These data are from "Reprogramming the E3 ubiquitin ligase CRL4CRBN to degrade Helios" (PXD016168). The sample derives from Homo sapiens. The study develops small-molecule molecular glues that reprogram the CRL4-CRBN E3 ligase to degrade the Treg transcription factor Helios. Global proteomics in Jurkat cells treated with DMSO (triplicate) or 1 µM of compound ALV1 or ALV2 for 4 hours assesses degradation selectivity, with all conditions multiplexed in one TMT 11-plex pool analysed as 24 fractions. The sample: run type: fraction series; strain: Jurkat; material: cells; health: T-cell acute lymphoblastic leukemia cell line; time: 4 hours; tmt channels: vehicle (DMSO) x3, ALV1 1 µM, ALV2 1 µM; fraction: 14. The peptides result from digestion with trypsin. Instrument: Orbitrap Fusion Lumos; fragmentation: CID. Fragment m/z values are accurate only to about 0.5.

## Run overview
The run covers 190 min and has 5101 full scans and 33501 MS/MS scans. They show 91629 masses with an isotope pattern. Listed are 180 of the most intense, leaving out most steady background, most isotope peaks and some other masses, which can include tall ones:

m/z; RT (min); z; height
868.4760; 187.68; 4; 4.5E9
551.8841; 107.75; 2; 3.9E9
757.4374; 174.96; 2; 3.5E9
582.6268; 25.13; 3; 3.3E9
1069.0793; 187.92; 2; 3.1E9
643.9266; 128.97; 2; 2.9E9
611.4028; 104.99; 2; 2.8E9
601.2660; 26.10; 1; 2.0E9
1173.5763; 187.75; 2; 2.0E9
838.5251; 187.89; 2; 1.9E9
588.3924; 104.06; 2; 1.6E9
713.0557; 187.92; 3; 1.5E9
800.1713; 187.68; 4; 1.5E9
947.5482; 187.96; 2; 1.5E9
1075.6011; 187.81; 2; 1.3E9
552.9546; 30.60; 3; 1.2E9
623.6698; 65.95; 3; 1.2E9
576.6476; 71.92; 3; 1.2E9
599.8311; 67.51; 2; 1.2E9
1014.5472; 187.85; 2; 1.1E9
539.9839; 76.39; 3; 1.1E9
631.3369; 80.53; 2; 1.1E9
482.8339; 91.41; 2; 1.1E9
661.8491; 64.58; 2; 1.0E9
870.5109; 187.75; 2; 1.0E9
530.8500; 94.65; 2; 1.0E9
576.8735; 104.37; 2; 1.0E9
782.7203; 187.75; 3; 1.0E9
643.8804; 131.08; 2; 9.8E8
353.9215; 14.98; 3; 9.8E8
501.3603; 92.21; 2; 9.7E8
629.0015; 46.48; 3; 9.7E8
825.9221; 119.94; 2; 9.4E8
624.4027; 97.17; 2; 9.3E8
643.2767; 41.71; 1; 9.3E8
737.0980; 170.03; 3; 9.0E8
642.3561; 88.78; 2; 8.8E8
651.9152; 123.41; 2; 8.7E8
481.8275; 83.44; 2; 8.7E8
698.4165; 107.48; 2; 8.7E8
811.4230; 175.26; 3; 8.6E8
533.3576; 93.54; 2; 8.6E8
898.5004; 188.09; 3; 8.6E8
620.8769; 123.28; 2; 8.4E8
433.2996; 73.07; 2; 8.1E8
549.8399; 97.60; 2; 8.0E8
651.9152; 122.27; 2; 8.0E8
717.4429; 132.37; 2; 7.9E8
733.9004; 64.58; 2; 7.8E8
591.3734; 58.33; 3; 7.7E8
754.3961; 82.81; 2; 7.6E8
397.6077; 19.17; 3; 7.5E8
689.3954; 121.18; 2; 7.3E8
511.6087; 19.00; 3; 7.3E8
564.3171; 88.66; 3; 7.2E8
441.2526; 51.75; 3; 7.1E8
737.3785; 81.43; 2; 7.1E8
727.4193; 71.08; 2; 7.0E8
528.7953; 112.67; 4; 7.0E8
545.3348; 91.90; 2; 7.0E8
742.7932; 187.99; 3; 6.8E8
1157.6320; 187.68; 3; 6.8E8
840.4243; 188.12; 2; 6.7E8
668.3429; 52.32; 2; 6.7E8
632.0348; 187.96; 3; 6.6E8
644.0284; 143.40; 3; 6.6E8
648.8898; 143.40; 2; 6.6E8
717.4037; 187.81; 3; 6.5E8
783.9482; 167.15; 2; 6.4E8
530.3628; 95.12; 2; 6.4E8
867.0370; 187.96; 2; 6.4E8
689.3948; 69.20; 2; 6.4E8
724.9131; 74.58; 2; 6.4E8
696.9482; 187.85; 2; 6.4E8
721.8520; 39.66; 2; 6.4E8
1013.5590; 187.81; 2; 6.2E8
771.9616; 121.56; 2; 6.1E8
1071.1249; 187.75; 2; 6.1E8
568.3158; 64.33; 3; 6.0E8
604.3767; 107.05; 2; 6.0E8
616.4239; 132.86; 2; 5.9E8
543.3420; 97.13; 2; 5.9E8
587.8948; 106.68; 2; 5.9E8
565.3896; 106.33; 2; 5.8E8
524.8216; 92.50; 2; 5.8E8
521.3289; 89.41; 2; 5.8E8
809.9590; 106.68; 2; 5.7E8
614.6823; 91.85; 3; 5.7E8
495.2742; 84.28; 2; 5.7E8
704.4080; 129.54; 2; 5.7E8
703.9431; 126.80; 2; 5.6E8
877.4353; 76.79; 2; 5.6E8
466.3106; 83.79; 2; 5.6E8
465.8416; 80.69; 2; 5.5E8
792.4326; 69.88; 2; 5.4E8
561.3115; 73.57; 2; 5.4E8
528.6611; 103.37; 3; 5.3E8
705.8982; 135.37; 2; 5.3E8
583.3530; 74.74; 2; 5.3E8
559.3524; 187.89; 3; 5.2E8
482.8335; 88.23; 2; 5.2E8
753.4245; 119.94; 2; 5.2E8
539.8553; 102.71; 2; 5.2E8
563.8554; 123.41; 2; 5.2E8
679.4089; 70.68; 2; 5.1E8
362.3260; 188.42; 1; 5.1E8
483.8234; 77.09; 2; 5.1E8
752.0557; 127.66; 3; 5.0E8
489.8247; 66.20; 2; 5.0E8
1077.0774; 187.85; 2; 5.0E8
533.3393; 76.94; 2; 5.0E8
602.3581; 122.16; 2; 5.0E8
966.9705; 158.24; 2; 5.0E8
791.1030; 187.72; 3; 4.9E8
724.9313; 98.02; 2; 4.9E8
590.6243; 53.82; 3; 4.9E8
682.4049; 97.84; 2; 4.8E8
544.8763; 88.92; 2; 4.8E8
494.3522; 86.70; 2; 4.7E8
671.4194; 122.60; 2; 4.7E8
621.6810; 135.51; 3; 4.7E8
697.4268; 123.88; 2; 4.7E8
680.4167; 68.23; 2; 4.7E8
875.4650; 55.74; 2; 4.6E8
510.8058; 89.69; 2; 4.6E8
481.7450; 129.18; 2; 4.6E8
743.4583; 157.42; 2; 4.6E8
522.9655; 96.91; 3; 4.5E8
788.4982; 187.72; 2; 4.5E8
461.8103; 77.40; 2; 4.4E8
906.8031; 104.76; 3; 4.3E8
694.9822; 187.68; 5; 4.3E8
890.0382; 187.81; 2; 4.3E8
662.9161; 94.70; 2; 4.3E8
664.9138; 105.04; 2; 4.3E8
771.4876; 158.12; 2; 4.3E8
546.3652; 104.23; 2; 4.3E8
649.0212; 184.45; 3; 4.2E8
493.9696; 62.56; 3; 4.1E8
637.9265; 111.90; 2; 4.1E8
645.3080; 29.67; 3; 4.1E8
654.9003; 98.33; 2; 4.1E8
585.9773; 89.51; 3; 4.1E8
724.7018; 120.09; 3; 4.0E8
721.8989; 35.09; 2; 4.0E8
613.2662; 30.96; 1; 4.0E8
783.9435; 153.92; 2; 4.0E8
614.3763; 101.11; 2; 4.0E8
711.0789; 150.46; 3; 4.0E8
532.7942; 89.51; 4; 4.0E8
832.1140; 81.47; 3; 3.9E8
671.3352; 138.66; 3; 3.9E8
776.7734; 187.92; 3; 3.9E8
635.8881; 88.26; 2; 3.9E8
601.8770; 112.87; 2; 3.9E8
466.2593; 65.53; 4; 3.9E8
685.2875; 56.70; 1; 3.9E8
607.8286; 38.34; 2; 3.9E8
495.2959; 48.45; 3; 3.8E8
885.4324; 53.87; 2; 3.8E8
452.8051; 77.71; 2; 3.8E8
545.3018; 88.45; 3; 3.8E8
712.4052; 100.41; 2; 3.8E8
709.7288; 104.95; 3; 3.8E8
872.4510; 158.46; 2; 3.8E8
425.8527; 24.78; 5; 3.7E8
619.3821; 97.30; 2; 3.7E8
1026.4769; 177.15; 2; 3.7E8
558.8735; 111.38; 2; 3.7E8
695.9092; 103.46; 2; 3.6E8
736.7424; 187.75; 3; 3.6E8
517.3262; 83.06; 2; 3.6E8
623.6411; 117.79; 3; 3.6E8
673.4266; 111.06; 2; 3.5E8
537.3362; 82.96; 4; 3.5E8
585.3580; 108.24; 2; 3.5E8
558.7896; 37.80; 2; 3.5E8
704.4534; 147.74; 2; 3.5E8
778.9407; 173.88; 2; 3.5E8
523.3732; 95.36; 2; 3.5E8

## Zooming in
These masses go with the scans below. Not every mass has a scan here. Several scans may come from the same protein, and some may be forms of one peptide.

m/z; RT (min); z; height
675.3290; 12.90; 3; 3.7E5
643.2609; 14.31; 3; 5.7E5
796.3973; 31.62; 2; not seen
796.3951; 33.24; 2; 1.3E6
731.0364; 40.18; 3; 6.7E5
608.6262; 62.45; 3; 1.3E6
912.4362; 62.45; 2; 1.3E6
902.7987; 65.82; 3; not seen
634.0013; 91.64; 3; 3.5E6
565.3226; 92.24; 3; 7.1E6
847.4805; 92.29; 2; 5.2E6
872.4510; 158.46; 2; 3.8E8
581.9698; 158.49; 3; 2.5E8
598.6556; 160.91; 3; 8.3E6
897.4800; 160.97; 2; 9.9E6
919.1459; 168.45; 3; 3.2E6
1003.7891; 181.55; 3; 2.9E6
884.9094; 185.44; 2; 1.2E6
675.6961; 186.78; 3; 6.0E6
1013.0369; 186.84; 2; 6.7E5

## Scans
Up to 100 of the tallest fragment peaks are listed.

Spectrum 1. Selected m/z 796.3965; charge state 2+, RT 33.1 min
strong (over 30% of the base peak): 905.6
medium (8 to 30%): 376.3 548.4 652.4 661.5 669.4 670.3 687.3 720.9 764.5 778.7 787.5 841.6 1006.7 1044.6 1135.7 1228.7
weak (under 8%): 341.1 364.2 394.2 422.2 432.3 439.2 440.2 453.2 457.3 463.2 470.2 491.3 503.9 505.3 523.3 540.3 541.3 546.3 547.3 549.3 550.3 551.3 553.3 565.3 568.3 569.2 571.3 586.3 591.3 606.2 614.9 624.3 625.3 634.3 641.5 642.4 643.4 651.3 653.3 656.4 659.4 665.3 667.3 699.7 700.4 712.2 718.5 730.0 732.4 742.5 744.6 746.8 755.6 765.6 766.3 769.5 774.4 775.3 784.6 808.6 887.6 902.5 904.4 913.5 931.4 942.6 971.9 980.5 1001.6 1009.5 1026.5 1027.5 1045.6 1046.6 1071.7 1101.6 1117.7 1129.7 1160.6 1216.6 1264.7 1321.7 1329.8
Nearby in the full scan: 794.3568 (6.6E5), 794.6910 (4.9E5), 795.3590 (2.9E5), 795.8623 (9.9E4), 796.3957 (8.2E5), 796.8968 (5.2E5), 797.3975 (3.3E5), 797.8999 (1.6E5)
Top candidate: VGNGEETPM[Oxidation]IGDK[TMT6plex] (99%)
Matched peaks: 376.3 [y_1], 440.2 [b_5-17], 453.2 [y_6^2+], 457.3 [b_5], 491.3 [y_2], 548.4 [y_3], 549.3 [y_3 isotope], 568.3 [b_6-18], 586.3 [b_6], 652.4 [y_10-18^2+], 659.4 [a_7], 661.5 [y_4], 669.4 [b_7-18], 687.3 [b_7], 718.5 [y_11^2+], 746.8 [y_12^2+], 787.5 [precursor-18^2+], 905.6 [y_6], 931.4 [b_9], 1006.7 [y_7], 1026.5 [b_10-18], 1044.6 [b_10], 1045.6 [b_10 isotope], 1117.7 [y_8-18], 1135.7 [y_8], 1216.6 [b_12]

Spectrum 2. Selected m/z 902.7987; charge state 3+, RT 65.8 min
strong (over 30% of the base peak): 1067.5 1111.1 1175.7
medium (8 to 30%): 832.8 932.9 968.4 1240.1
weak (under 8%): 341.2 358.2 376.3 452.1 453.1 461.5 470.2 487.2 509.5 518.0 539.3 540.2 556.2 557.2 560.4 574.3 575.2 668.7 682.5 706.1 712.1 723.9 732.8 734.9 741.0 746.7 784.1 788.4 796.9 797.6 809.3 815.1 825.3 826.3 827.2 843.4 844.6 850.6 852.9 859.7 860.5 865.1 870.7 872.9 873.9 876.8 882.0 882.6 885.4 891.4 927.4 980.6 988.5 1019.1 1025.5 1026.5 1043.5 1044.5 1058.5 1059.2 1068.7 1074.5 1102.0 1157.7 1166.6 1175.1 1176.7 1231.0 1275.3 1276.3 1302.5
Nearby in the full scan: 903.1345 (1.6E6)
Top candidate: NNEESPTATVAEQGEDITSK[TMT6plex]K[TMT6plex] (99%)
Matched peaks: 341.2 [b_3-17], 358.2 [b_3], 376.3 [y_1], 487.2 [b_4], 556.2 [b_5-18], 557.2 [b_5-17], 574.3 [b_5], 796.9 [y_10^2+], 832.8 [y_11^2+], 843.4 [b_8], 882.0 [y_12^2+], 932.9 [y_13^2+], 968.4 [y_14^2+], 1067.5 [y_16^2+], 1111.1 [y_17^2+], 1175.1 [y_18^2+], 1240.1 [y_19^2+]

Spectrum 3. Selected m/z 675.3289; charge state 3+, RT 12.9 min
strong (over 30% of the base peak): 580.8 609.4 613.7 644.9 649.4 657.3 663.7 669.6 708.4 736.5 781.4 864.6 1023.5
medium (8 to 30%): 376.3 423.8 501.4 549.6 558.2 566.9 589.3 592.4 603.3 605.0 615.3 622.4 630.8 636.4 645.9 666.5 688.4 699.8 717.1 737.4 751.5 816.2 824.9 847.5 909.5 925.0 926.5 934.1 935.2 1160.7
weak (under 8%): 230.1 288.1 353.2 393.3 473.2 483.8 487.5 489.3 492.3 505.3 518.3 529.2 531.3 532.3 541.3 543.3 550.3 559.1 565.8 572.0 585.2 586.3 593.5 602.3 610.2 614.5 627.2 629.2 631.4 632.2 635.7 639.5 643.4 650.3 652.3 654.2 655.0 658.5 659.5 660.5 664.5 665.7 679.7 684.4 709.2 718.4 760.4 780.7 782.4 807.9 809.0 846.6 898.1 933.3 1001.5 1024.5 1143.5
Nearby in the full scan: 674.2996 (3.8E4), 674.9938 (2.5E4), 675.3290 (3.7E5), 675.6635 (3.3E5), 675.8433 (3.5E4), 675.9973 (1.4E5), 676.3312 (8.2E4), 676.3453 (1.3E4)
Top candidate: [TMT6plex]-YTDGDQNHQSGSEK[TMT6plex] (99%)
Matched peaks: 376.3 [y_1], 393.3 [b_1], 501.4 [y_7^2+], 505.3 [y_2], 558.2 [y_8^2+], 580.8 [b_8^2+], 592.4 [y_3], 593.5 [y_3 isotope], 609.4 [b_3], 610.2 [b_3 isotope], 622.4 [y_9^2+], 631.4 [y_4-18], 644.9 [b_9^2+], 649.4 [y_4], 650.3 [y_4 isotope], 666.5 [b_4], 669.6 [precursor-18^3+], 688.4 [b_10^2+], 708.4 [y_11^2+], 717.1 [b_11^2+], 718.4 [y_5-18], 736.5 [y_5], 737.4 [y_5 isotope], 751.5 [b_12-18^2+], 760.4 [b_12^2+], 781.4 [b_5], 782.4 [b_5 isotope], 824.9 [b_13^2+], 847.5 [y_6-17], 864.6 [y_6], 909.5 [b_6], 1001.5 [y_7], 1023.5 [b_7], 1024.5 [b_7 isotope], 1160.7 [b_8]

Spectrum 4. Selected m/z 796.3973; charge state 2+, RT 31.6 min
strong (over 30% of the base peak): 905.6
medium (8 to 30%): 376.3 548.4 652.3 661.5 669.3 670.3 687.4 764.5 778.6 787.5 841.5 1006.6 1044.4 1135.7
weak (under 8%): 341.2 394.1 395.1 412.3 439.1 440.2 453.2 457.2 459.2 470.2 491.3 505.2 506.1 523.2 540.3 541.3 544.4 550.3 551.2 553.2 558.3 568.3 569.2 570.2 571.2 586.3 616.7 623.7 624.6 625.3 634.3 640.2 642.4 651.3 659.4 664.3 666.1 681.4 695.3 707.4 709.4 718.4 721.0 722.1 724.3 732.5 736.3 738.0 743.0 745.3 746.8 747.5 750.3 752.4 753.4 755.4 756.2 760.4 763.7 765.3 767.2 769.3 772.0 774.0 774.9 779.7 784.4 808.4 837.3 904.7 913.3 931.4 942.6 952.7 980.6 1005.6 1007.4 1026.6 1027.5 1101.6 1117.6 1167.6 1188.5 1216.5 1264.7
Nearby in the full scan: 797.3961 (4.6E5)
Same precursor as scan 1, but 2 min earlier. Recurring here: scan 1's y_2, y_3, y_4, y_6, y_6^2+, y_7, y_8 and y_11^2+.
Top candidate: VGNGEETPM[Oxidation]IGDK[TMT6plex] (99%)
Matched peaks: 376.3 [y_1], 439.1 [b_5-18], 440.2 [b_5-17], 453.2 [y_6^2+], 457.2 [b_5], 491.3 [y_2], 548.4 [y_3], 586.3 [b_6], 652.3 [y_10-18^2+], 661.5 [y_4], 669.3 [b_7-18], 687.4 [b_7], 718.4 [y_11^2+], 784.4 [b_8], 787.5 [precursor-18^2+], 808.4 [y_5], 905.6 [y_6], 931.4 [b_9], 1006.6 [y_7], 1044.4 [b_10], 1117.6 [y_8-18], 1135.7 [y_8], 1216.5 [b_12]

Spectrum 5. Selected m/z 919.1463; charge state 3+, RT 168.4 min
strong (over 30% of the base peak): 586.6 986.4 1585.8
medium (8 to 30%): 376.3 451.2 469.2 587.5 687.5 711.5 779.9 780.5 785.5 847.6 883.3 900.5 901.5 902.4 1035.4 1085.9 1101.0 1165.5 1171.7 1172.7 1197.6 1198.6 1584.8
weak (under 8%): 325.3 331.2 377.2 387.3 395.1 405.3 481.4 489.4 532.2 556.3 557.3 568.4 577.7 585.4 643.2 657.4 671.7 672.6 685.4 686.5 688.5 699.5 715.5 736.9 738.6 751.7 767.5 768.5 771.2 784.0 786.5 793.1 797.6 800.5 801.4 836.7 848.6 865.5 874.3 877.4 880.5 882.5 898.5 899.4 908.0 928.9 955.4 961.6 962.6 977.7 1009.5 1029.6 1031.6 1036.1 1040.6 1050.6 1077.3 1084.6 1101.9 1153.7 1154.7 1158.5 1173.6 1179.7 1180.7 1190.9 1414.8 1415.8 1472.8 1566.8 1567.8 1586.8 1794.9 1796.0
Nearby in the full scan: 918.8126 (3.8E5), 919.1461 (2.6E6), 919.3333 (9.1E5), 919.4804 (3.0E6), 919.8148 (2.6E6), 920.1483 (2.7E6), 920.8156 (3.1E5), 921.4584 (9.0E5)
Top candidate: LEAIETQDPSLGC[Carbamidomethyl]GLPLNC[Carbamidomethyl]TPIK[TMT6plex] (99%)
Matched peaks: 376.3 [y_1], 377.2 [y_1 isotope], 481.4 [y_6^2+], 489.4 [y_2], 556.3 [b_5], 557.3 [b_5 isotope], 586.6 [y_3], 587.5 [y_3 isotope], 657.4 [b_6], 687.5 [y_4], 688.5 [y_4 isotope], 751.7 [y_11^2+], 767.5 [b_7-18], 779.9 [y_12^2+], 784.0 [b_15-18^2+], 785.5 [b_7], 786.5 [b_7 isotope], 793.1 [b_15^2+], 836.7 [y_13^2+], 847.6 [y_5], 848.6 [y_5 isotope], 882.5 [b_8-18], 900.5 [b_8], 901.5 [b_8 isotope], 961.6 [y_6], 962.6 [y_6 isotope], 986.4 [y_16^2+], 1035.4 [b_19^2+], 1084.6 [b_10], 1085.9 [b_20^2+], 1101.0 [y_18^2+], 1153.7 [y_8-18], 1165.5 [y_19^2+], 1171.7 [y_8], 1172.7 [y_8 isotope], 1179.7 [b_11-18], 1197.6 [b_11], 1198.6 [b_11 isotope], 1414.8 [b_13], 1415.8 [b_13 isotope], 1567.8 [b_15-17], 1584.8 [b_15], 1794.9 [b_17]

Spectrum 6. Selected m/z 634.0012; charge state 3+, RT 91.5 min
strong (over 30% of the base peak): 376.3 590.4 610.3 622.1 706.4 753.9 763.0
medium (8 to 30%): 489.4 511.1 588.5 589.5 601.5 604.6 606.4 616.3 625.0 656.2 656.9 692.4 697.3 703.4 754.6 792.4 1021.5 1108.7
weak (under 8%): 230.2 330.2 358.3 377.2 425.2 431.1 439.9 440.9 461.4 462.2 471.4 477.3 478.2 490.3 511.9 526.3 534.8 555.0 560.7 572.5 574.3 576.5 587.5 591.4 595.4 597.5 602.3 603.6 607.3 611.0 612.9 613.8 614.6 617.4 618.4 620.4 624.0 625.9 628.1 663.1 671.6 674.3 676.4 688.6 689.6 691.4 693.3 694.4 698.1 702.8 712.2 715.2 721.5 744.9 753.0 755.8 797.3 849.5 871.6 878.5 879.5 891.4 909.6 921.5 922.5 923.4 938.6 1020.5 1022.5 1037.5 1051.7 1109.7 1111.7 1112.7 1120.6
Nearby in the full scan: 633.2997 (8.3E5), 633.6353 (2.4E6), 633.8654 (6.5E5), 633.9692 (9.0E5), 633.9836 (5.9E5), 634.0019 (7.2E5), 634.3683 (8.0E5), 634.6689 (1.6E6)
Top candidate: [TMT6plex]-ENFTAGSDC[Carbamidomethyl]VTLK[TMT6plex] (95%)
Matched peaks: 376.3 [y_1], 377.2 [y_1 isotope], 489.4 [y_2], 490.3 [y_2 isotope], 572.5 [y_3-18], 590.4 [y_3], 591.4 [y_3 isotope], 606.4 [b_9^2+], 620.4 [b_3], 656.2 [b_10^2+], 689.6 [y_4], 697.3 [b_11-18^2+], 703.4 [b_4-18], 706.4 [b_11^2+], 721.5 [b_4], 753.9 [b_12-18^2+], 763.0 [b_12^2+], 792.4 [b_5], 1108.7 [y_8]

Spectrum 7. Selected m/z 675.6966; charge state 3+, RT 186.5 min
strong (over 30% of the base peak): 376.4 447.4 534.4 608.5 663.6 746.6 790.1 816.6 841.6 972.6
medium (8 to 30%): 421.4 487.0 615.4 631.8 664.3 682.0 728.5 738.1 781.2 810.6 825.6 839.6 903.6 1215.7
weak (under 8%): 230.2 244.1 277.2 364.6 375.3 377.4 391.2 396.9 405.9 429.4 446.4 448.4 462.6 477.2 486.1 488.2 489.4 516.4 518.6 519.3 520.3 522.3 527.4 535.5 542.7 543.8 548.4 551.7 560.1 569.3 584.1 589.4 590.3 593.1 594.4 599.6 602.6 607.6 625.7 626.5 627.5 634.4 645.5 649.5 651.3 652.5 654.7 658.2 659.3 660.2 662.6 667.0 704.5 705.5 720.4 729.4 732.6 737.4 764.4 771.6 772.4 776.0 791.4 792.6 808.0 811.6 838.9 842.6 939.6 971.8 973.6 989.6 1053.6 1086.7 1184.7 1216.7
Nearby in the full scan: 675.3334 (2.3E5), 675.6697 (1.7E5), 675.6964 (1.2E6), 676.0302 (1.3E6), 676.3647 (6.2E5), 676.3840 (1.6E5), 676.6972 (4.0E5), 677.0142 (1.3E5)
Top candidate: [TMT6plex]-GEAQLLMNEFESAK[TMT6plex] (99%)
Matched peaks: 376.4 [y_1], 377.4 [y_1 isotope], 421.4 [b_6^2+], 429.4 [y_2-18], 447.4 [y_2], 448.4 [y_2 isotope], 487.0 [b_7^2+], 516.4 [y_3-18], 527.4 [y_7^2+], 534.4 [y_3], 535.5 [y_3 isotope], 593.1 [y_8^2+], 608.5 [b_9^2+], 615.4 [b_4], 645.5 [y_4-18], 649.5 [y_9^2+], 663.6 [y_4], 682.0 [b_10^2+], 728.5 [b_5], 729.4 [b_5 isotope], 746.6 [b_11^2+], 781.2 [b_12-18^2+], 790.1 [b_12^2+], 792.6 [y_5-18], 810.6 [y_5], 811.6 [y_5 isotope], 816.6 [b_13-18^2+], 825.6 [b_13^2+], 841.6 [b_6], 842.6 [b_6 isotope], 939.6 [y_6], 972.6 [b_7], 973.6 [b_7 isotope], 1053.6 [y_7], 1086.7 [b_8], 1184.7 [y_8], 1215.7 [b_9], 1216.7 [b_9 isotope]

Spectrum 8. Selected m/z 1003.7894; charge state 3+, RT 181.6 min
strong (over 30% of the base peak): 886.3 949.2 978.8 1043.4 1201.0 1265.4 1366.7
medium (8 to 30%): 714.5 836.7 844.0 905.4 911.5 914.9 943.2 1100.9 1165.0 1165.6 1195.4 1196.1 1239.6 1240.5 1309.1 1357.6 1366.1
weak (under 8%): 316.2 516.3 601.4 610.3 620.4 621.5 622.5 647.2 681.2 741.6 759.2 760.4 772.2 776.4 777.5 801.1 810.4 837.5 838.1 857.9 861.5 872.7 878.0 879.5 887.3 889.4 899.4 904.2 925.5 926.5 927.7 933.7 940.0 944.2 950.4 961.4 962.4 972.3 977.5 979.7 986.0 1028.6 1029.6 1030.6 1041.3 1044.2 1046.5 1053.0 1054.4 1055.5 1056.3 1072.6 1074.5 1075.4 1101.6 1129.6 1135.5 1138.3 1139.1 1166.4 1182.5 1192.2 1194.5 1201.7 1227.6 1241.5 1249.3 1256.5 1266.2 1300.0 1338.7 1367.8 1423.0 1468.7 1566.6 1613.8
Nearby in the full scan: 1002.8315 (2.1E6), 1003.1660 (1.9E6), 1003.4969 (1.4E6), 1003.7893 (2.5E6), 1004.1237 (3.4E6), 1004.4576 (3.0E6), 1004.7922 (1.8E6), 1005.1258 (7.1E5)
Top candidate: [TMT6plex]-ALVLDC[Carbamidomethyl]HYPEDEVGQEDEAESDIF (99%)
Matched peaks: 601.4 [b_8^2+], 610.3 [y_5], 681.2 [y_6], 714.5 [b_10^2+], 741.6 [b_5], 810.4 [y_7], 836.7 [b_12^2+], 886.3 [b_13^2+], 905.4 [b_14-18^2+], 914.9 [b_14^2+], 925.5 [y_8], 926.5 [y_8 isotope], 978.8 [b_15^2+], 1043.4 [b_16^2+], 1054.4 [y_9], 1055.5 [y_9 isotope], 1100.9 [b_17^2+], 1165.0 [b_18^2+], 1201.0 [b_19^2+], 1239.6 [y_11], 1240.5 [y_11 isotope], 1265.4 [b_20^2+], 1338.7 [y_12], 1357.6 [b_22-17^2+ or b_22-18^2+], 1366.1 [b_22^2+]

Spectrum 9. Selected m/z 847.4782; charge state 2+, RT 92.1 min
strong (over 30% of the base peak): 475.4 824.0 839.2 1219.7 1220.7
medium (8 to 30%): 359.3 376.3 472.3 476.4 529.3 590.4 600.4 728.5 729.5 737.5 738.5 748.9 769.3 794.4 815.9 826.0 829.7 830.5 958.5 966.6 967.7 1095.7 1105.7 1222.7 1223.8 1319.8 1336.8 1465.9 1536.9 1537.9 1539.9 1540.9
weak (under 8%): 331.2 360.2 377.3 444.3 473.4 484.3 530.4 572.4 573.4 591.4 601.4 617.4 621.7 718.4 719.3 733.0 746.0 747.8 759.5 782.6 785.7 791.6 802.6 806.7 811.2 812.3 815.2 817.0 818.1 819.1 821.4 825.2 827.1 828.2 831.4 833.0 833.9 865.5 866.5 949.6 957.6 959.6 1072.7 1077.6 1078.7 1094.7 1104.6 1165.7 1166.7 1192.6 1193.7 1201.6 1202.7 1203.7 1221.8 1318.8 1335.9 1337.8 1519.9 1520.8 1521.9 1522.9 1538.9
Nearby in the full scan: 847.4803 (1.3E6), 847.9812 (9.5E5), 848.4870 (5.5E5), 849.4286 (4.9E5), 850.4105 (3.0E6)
Top candidate: [TMT6plex]-ELGAQTQFDVK[TMT6plex] (99%)
Matched peaks: 331.2 [a_1], 359.3 [b_1], 360.2 [b_1 isotope], 376.3 [y_1], 377.3 [y_1 isotope], 444.3 [a_2], 472.3 [b_2], 475.4 [y_2], 476.4 [y_2 isotope], 529.3 [b_3], 530.4 [b_3 isotope], 590.4 [y_3], 591.4 [y_3 isotope], 600.4 [b_4], 728.5 [b_5], 737.5 [y_4], 865.5 [y_5], 949.6 [y_6-17], 957.6 [b_7], 966.6 [y_6], 1077.6 [y_7-17], 1078.7 [y_7-17 isotope], 1094.7 [y_7], 1104.6 [b_8], 1165.7 [y_8], 1201.6 [b_9-18], 1202.7 [b_9-17], 1203.7 [b_9-17 isotope], 1219.7 [b_9], 1222.7 [y_9], 1335.9 [y_10]

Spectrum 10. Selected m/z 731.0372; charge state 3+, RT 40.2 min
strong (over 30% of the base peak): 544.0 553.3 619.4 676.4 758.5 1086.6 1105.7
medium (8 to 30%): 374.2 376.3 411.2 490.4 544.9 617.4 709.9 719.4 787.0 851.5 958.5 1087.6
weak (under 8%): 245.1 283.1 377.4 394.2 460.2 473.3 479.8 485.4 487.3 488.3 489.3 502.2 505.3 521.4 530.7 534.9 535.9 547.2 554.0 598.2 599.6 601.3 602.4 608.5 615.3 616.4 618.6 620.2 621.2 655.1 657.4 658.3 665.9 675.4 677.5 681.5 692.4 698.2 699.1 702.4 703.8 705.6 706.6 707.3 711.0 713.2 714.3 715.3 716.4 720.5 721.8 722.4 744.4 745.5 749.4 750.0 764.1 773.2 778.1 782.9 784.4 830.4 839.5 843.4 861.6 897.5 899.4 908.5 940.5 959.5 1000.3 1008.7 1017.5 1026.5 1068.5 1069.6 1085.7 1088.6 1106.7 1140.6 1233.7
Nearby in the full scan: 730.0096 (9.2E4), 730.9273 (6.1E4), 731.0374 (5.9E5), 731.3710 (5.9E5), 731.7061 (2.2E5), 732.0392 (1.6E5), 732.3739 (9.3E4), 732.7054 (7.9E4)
Top candidate: [TMT6plex]-TESEPGQQPM[Oxidation]ELENK[TMT6plex] (99%)
Matched peaks: 376.3 [y_1], 377.4 [y_1 isotope], 460.2 [b_2], 473.3 [y_2-17], 479.8 [b_7^2+], 490.4 [y_2], 544.0 [b_8^2+], 553.3 [y_7^2+], 617.4 [y_8^2+], 619.4 [y_3], 620.2 [y_3 isotope], 665.9 [b_10^2+], 676.4 [b_4], 677.5 [b_4 isotope], 681.5 [y_9^2+], 709.9 [y_10^2+], 745.5 [a_5], 758.5 [y_11^2+], 787.0 [b_12^2+], 830.4 [b_6], 851.5 [b_13^2+], 861.6 [y_5], 908.5 [b_14^2+], 958.5 [b_7], 959.5 [b_7 isotope], 1008.7 [y_6], 1068.5 [b_8-18], 1069.6 [b_8-18 isotope], 1086.6 [b_8], 1087.6 [b_8 isotope], 1105.7 [y_7], 1106.7 [y_7 isotope], 1233.7 [y_8]

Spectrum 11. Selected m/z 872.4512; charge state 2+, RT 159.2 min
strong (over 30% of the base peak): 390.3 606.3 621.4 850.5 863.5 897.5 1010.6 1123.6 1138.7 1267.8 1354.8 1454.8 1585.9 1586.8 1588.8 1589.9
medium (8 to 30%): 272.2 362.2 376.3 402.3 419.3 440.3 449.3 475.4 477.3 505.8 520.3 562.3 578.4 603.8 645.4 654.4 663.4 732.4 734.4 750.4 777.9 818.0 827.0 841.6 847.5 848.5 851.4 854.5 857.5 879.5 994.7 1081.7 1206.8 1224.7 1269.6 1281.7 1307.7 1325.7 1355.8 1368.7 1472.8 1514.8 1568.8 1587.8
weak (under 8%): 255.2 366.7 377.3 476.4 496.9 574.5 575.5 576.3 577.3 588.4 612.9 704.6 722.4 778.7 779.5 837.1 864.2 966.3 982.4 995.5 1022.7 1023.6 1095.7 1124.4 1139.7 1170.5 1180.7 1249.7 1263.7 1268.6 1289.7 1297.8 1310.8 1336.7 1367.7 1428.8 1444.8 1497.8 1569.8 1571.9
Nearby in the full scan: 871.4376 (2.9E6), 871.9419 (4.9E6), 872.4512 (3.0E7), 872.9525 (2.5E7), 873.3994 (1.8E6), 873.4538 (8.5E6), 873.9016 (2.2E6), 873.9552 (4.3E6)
Top candidate: [TMT6plex]-C[Carbamidomethyl]SEGSFLLTTFPR (99%)
Matched peaks: 255.2 [y_2-17], 272.2 [y_2], 362.2 [a_1], 390.3 [b_1], 402.3 [y_3-17], 419.3 [y_3], 449.3 [a_2], 477.3 [b_2], 520.3 [y_4], 578.4 [a_3], 588.4 [b_3-18], 606.3 [b_3], 621.4 [y_5], 645.4 [b_4-18], 663.4 [b_4], 722.4 [a_5], 732.4 [b_5-18], 734.4 [y_6], 750.4 [b_5], 847.5 [y_7], 848.5 [y_7 isotope], 863.5 [precursor-18^2+], 879.5 [b_6-18], 897.5 [b_6], 994.7 [y_8], 995.5 [y_8 isotope], 1010.6 [b_7], 1081.7 [y_9], 1095.7 [a_8], 1123.6 [b_8], 1138.7 [y_10], 1139.7 [y_10 isotope], 1224.7 [b_9], 1249.7 [y_11-18], 1267.8 [y_11], 1268.6 [y_11 isotope], 1297.8 [a_10], 1307.7 [b_10-18], 1325.7 [b_10], 1336.7 [y_12-18], 1354.8 [y_12], 1355.8 [y_12 isotope], 1444.8 [a_11], 1454.8 [b_11-18], 1472.8 [b_11], 1569.8 [b_12]

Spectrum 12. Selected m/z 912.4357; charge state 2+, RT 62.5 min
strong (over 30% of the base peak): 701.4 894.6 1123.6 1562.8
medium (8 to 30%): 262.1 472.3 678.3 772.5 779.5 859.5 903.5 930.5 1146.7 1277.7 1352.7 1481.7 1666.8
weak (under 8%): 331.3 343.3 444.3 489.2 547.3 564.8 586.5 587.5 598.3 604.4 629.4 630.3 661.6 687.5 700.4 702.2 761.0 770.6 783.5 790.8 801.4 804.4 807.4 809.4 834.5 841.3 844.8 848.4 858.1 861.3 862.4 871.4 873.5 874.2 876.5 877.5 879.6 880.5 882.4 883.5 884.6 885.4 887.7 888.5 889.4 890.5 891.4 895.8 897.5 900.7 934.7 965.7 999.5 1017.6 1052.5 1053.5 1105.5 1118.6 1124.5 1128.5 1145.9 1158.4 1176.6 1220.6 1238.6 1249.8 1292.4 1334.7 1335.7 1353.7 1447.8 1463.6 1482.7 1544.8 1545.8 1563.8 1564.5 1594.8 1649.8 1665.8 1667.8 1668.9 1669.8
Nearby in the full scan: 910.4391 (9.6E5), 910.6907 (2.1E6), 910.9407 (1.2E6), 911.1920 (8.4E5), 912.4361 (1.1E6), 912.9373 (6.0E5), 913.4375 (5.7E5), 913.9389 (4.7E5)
Top candidate: [TMT6plex]-LENDASASEMGLDSR (99%)
Matched peaks: 262.1 [y_2], 343.3 [b_1], 472.3 [b_2], 547.3 [y_5], 586.5 [b_3], 587.5 [b_3 isotope], 678.3 [y_6], 701.4 [b_4], 702.2 [b_4 isotope], 772.5 [b_5], 807.4 [y_7], 859.5 [b_6], 876.5 [y_8-18], 894.6 [y_8], 903.5 [precursor-18^2+], 930.5 [b_7], 999.5 [b_8-18], 1017.6 [b_8], 1052.5 [y_10], 1053.5 [y_10 isotope], 1105.5 [y_11-18], 1123.6 [y_11], 1124.5 [y_11 isotope], 1128.5 [b_9-18], 1146.7 [b_9], 1220.6 [y_12-18], 1238.6 [y_12], 1277.7 [b_10], 1352.7 [y_13], 1353.7 [y_13 isotope], 1447.8 [b_12], 1463.6 [y_14-18], 1481.7 [y_14], 1482.7 [y_14 isotope], 1544.8 [b_13-18], 1562.8 [b_13], 1563.8 [b_13 isotope], 1649.8 [b_14]

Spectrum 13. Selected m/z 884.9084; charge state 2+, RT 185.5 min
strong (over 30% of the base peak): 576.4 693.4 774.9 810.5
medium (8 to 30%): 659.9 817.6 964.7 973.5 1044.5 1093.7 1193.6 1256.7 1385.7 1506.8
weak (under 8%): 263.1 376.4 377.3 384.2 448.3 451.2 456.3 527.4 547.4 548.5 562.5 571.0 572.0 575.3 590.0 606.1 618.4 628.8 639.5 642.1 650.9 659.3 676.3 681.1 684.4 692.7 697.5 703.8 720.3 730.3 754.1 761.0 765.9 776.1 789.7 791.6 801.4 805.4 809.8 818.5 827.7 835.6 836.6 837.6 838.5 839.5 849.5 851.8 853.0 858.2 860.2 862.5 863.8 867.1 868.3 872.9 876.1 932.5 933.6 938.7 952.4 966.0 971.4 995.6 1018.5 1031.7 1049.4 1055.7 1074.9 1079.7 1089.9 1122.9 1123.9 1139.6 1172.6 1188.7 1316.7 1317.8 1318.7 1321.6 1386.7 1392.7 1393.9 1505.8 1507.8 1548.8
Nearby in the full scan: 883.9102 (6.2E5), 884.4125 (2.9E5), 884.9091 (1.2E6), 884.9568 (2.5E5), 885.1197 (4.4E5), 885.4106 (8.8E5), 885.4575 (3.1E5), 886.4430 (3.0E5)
Top candidate: [TMT6plex]-FAQPGSFEYEYAM (99%)
Matched peaks: 377.3 [b_1], 384.2 [y_3], 448.3 [b_2], 576.4 [b_3], 676.3 [y_5], 805.4 [y_6], 817.6 [b_6], 818.5 [b_6 isotope], 876.1 [precursor-18^2+], 952.4 [y_7], 964.7 [b_7], 1093.7 [b_8], 1193.6 [y_10], 1256.7 [b_9], 1321.6 [y_11], 1385.7 [b_10], 1386.7 [b_10 isotope], 1392.7 [y_12], 1393.9 [y_12 isotope], 1548.8 [b_11]

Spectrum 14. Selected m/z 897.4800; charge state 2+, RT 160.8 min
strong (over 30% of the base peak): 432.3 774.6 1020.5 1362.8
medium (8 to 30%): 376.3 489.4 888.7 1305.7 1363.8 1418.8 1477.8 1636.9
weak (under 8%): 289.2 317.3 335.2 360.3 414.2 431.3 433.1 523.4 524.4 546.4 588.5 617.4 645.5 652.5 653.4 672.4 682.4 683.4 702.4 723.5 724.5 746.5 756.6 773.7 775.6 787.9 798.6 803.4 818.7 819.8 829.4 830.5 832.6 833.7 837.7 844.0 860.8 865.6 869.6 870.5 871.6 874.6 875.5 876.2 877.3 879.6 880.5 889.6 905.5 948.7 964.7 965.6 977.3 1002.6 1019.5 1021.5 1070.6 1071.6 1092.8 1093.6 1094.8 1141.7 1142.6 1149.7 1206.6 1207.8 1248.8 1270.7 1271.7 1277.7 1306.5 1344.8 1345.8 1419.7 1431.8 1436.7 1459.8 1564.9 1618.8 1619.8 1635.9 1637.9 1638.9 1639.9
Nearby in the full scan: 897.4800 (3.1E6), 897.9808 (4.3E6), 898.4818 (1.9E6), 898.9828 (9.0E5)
Top candidate: [TMT6plex]-SNN[Deamidated]VEMDWVLK[TMT6plex] (85%) / [TMT6plex]-SN[Deamidated]NVEMDWVLK[TMT6plex] (10%)
The peaks do not settle the modification site.
Matched peaks (best match): 317.3 [b_1], 376.3 [y_1], 414.2 [b_2-17], 489.4 [y_2], 546.4 [b_3], 588.5 [y_3], 617.4 [a_4], 645.5 [b_4], 774.6 [y_4], 775.6 [y_4 isotope], 888.7 [precursor-18^2+], 1020.5 [b_7 or y_6], 1149.7 [y_7], 1206.6 [b_8], 1207.8 [b_8 isotope], 1248.8 [y_8], 1305.7 [b_9], 1345.8 [y_9-18], 1363.8 [y_9], 1418.8 [b_10], 1419.7 [b_10 isotope], 1477.8 [y_10]

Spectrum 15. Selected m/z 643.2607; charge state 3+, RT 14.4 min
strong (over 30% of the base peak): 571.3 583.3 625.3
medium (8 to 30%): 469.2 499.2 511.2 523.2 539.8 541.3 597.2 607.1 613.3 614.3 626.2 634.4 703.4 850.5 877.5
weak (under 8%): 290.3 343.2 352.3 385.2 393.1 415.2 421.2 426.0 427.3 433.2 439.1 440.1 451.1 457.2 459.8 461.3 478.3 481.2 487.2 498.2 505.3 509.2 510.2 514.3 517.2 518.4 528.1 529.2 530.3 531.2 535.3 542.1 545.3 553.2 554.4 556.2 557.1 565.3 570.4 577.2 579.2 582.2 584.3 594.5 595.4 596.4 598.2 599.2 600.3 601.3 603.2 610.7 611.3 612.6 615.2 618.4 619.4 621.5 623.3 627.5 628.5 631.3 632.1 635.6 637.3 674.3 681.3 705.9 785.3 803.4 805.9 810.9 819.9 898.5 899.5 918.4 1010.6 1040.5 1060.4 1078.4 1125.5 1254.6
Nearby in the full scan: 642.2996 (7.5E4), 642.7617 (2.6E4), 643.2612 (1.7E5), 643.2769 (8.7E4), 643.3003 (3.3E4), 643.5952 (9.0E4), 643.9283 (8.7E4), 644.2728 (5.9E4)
Top candidate: [TMT6plex]-AC[Carbamidomethyl]GQGFC[Carbamidomethyl]DEC[Carbamidomethyl]SHDR (99%)
Matched peaks: 290.3 [y_2], 427.3 [y_3], 459.8 [y_7^2+], 461.3 [b_2], 514.3 [y_4], 518.4 [b_3], 539.8 [y_8^2+], 613.3 [y_9^2+], 674.3 [y_5], 703.4 [b_5], 803.4 [y_6], 819.9 [b_12^2+], 850.5 [b_6], 877.5 [b_13^2+], 918.4 [y_7], 1010.6 [b_7], 1078.4 [y_8], 1125.5 [b_8], 1254.6 [b_9]

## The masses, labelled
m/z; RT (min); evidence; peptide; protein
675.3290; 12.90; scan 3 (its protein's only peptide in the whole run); [TMT6plex]-YTDGDQNHQSGSEK[TMT6plex]; PUS7L (rests on one peptide)
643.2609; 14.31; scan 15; [TMT6plex]-AC[Carbamidomethyl]GQGFC[Carbamidomethyl]DEC[Carbamidomethyl]SHDR; ZFYVE1
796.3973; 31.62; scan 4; VGNGEETPM[Oxidation]IGDK[TMT6plex]; FKBP5
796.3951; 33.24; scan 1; VGNGEETPM[Oxidation]IGDK[TMT6plex]; FKBP5
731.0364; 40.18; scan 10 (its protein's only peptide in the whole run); [TMT6plex]-TESEPGQQPM[Oxidation]ELENK[TMT6plex]; FASTKD5 (rests on one peptide)
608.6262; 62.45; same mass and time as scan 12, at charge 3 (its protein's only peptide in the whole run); [TMT6plex]-LENDASASEMGLDSR; ZBTB34 (rests on one peptide)
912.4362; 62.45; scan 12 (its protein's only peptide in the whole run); [TMT6plex]-LENDASASEMGLDSR; ZBTB34 (rests on one peptide)
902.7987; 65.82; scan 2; NNEESPTATVAEQGEDITSK[TMT6plex]K[TMT6plex]; FKBP5
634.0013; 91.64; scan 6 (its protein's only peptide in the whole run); [TMT6plex]-ENFTAGSDC[Carbamidomethyl]VTLK[TMT6plex]; FAM110C (rests on one peptide)
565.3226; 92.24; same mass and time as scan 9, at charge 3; [TMT6plex]-ELGAQTQFDVK[TMT6plex]; EIF5
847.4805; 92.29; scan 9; [TMT6plex]-ELGAQTQFDVK[TMT6plex]; EIF5
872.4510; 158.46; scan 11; [TMT6plex]-C[Carbamidomethyl]SEGSFLLTTFPR; NONO
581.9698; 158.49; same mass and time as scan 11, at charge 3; [TMT6plex]-C[Carbamidomethyl]SEGSFLLTTFPR; NONO
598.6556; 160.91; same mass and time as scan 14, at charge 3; [TMT6plex]-SNN[Deamidated]VEMDWVLK[TMT6plex] (site uncertain); HNRNPH1
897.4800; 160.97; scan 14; [TMT6plex]-SNN[Deamidated]VEMDWVLK[TMT6plex] (site uncertain); HNRNPH1
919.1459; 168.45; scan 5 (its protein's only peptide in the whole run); LEAIETQDPSLGC[Carbamidomethyl]GLPLNC[Carbamidomethyl]TPIK[TMT6plex]; ASF1B (rests on one peptide)
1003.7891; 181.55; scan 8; [TMT6plex]-ALVLDC[Carbamidomethyl]HYPEDEVGQEDEAESDIF; C1QBP
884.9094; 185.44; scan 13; [TMT6plex]-FAQPGSFEYEYAM; NONO
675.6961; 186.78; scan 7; [TMT6plex]-GEAQLLMNEFESAK[TMT6plex]; FKBP5
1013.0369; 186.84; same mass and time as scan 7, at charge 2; [TMT6plex]-GEAQLLMNEFESAK[TMT6plex]; FKBP5

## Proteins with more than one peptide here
- Scans 1, 2, 4 and 7: 3 peptides of Peptidyl-prolyl cis-trans isomerase FKBP5 (FKBP5, Q13451). These scans cover residues 9-29, 40-52 and 358-371 of its 457 residues.
- Scans 11 and 13: 2 peptides of Non-POU domain-containing octamer-binding protein (NONO, Q15233). These scans cover residues 208-220 and 257-269 of its 471 residues.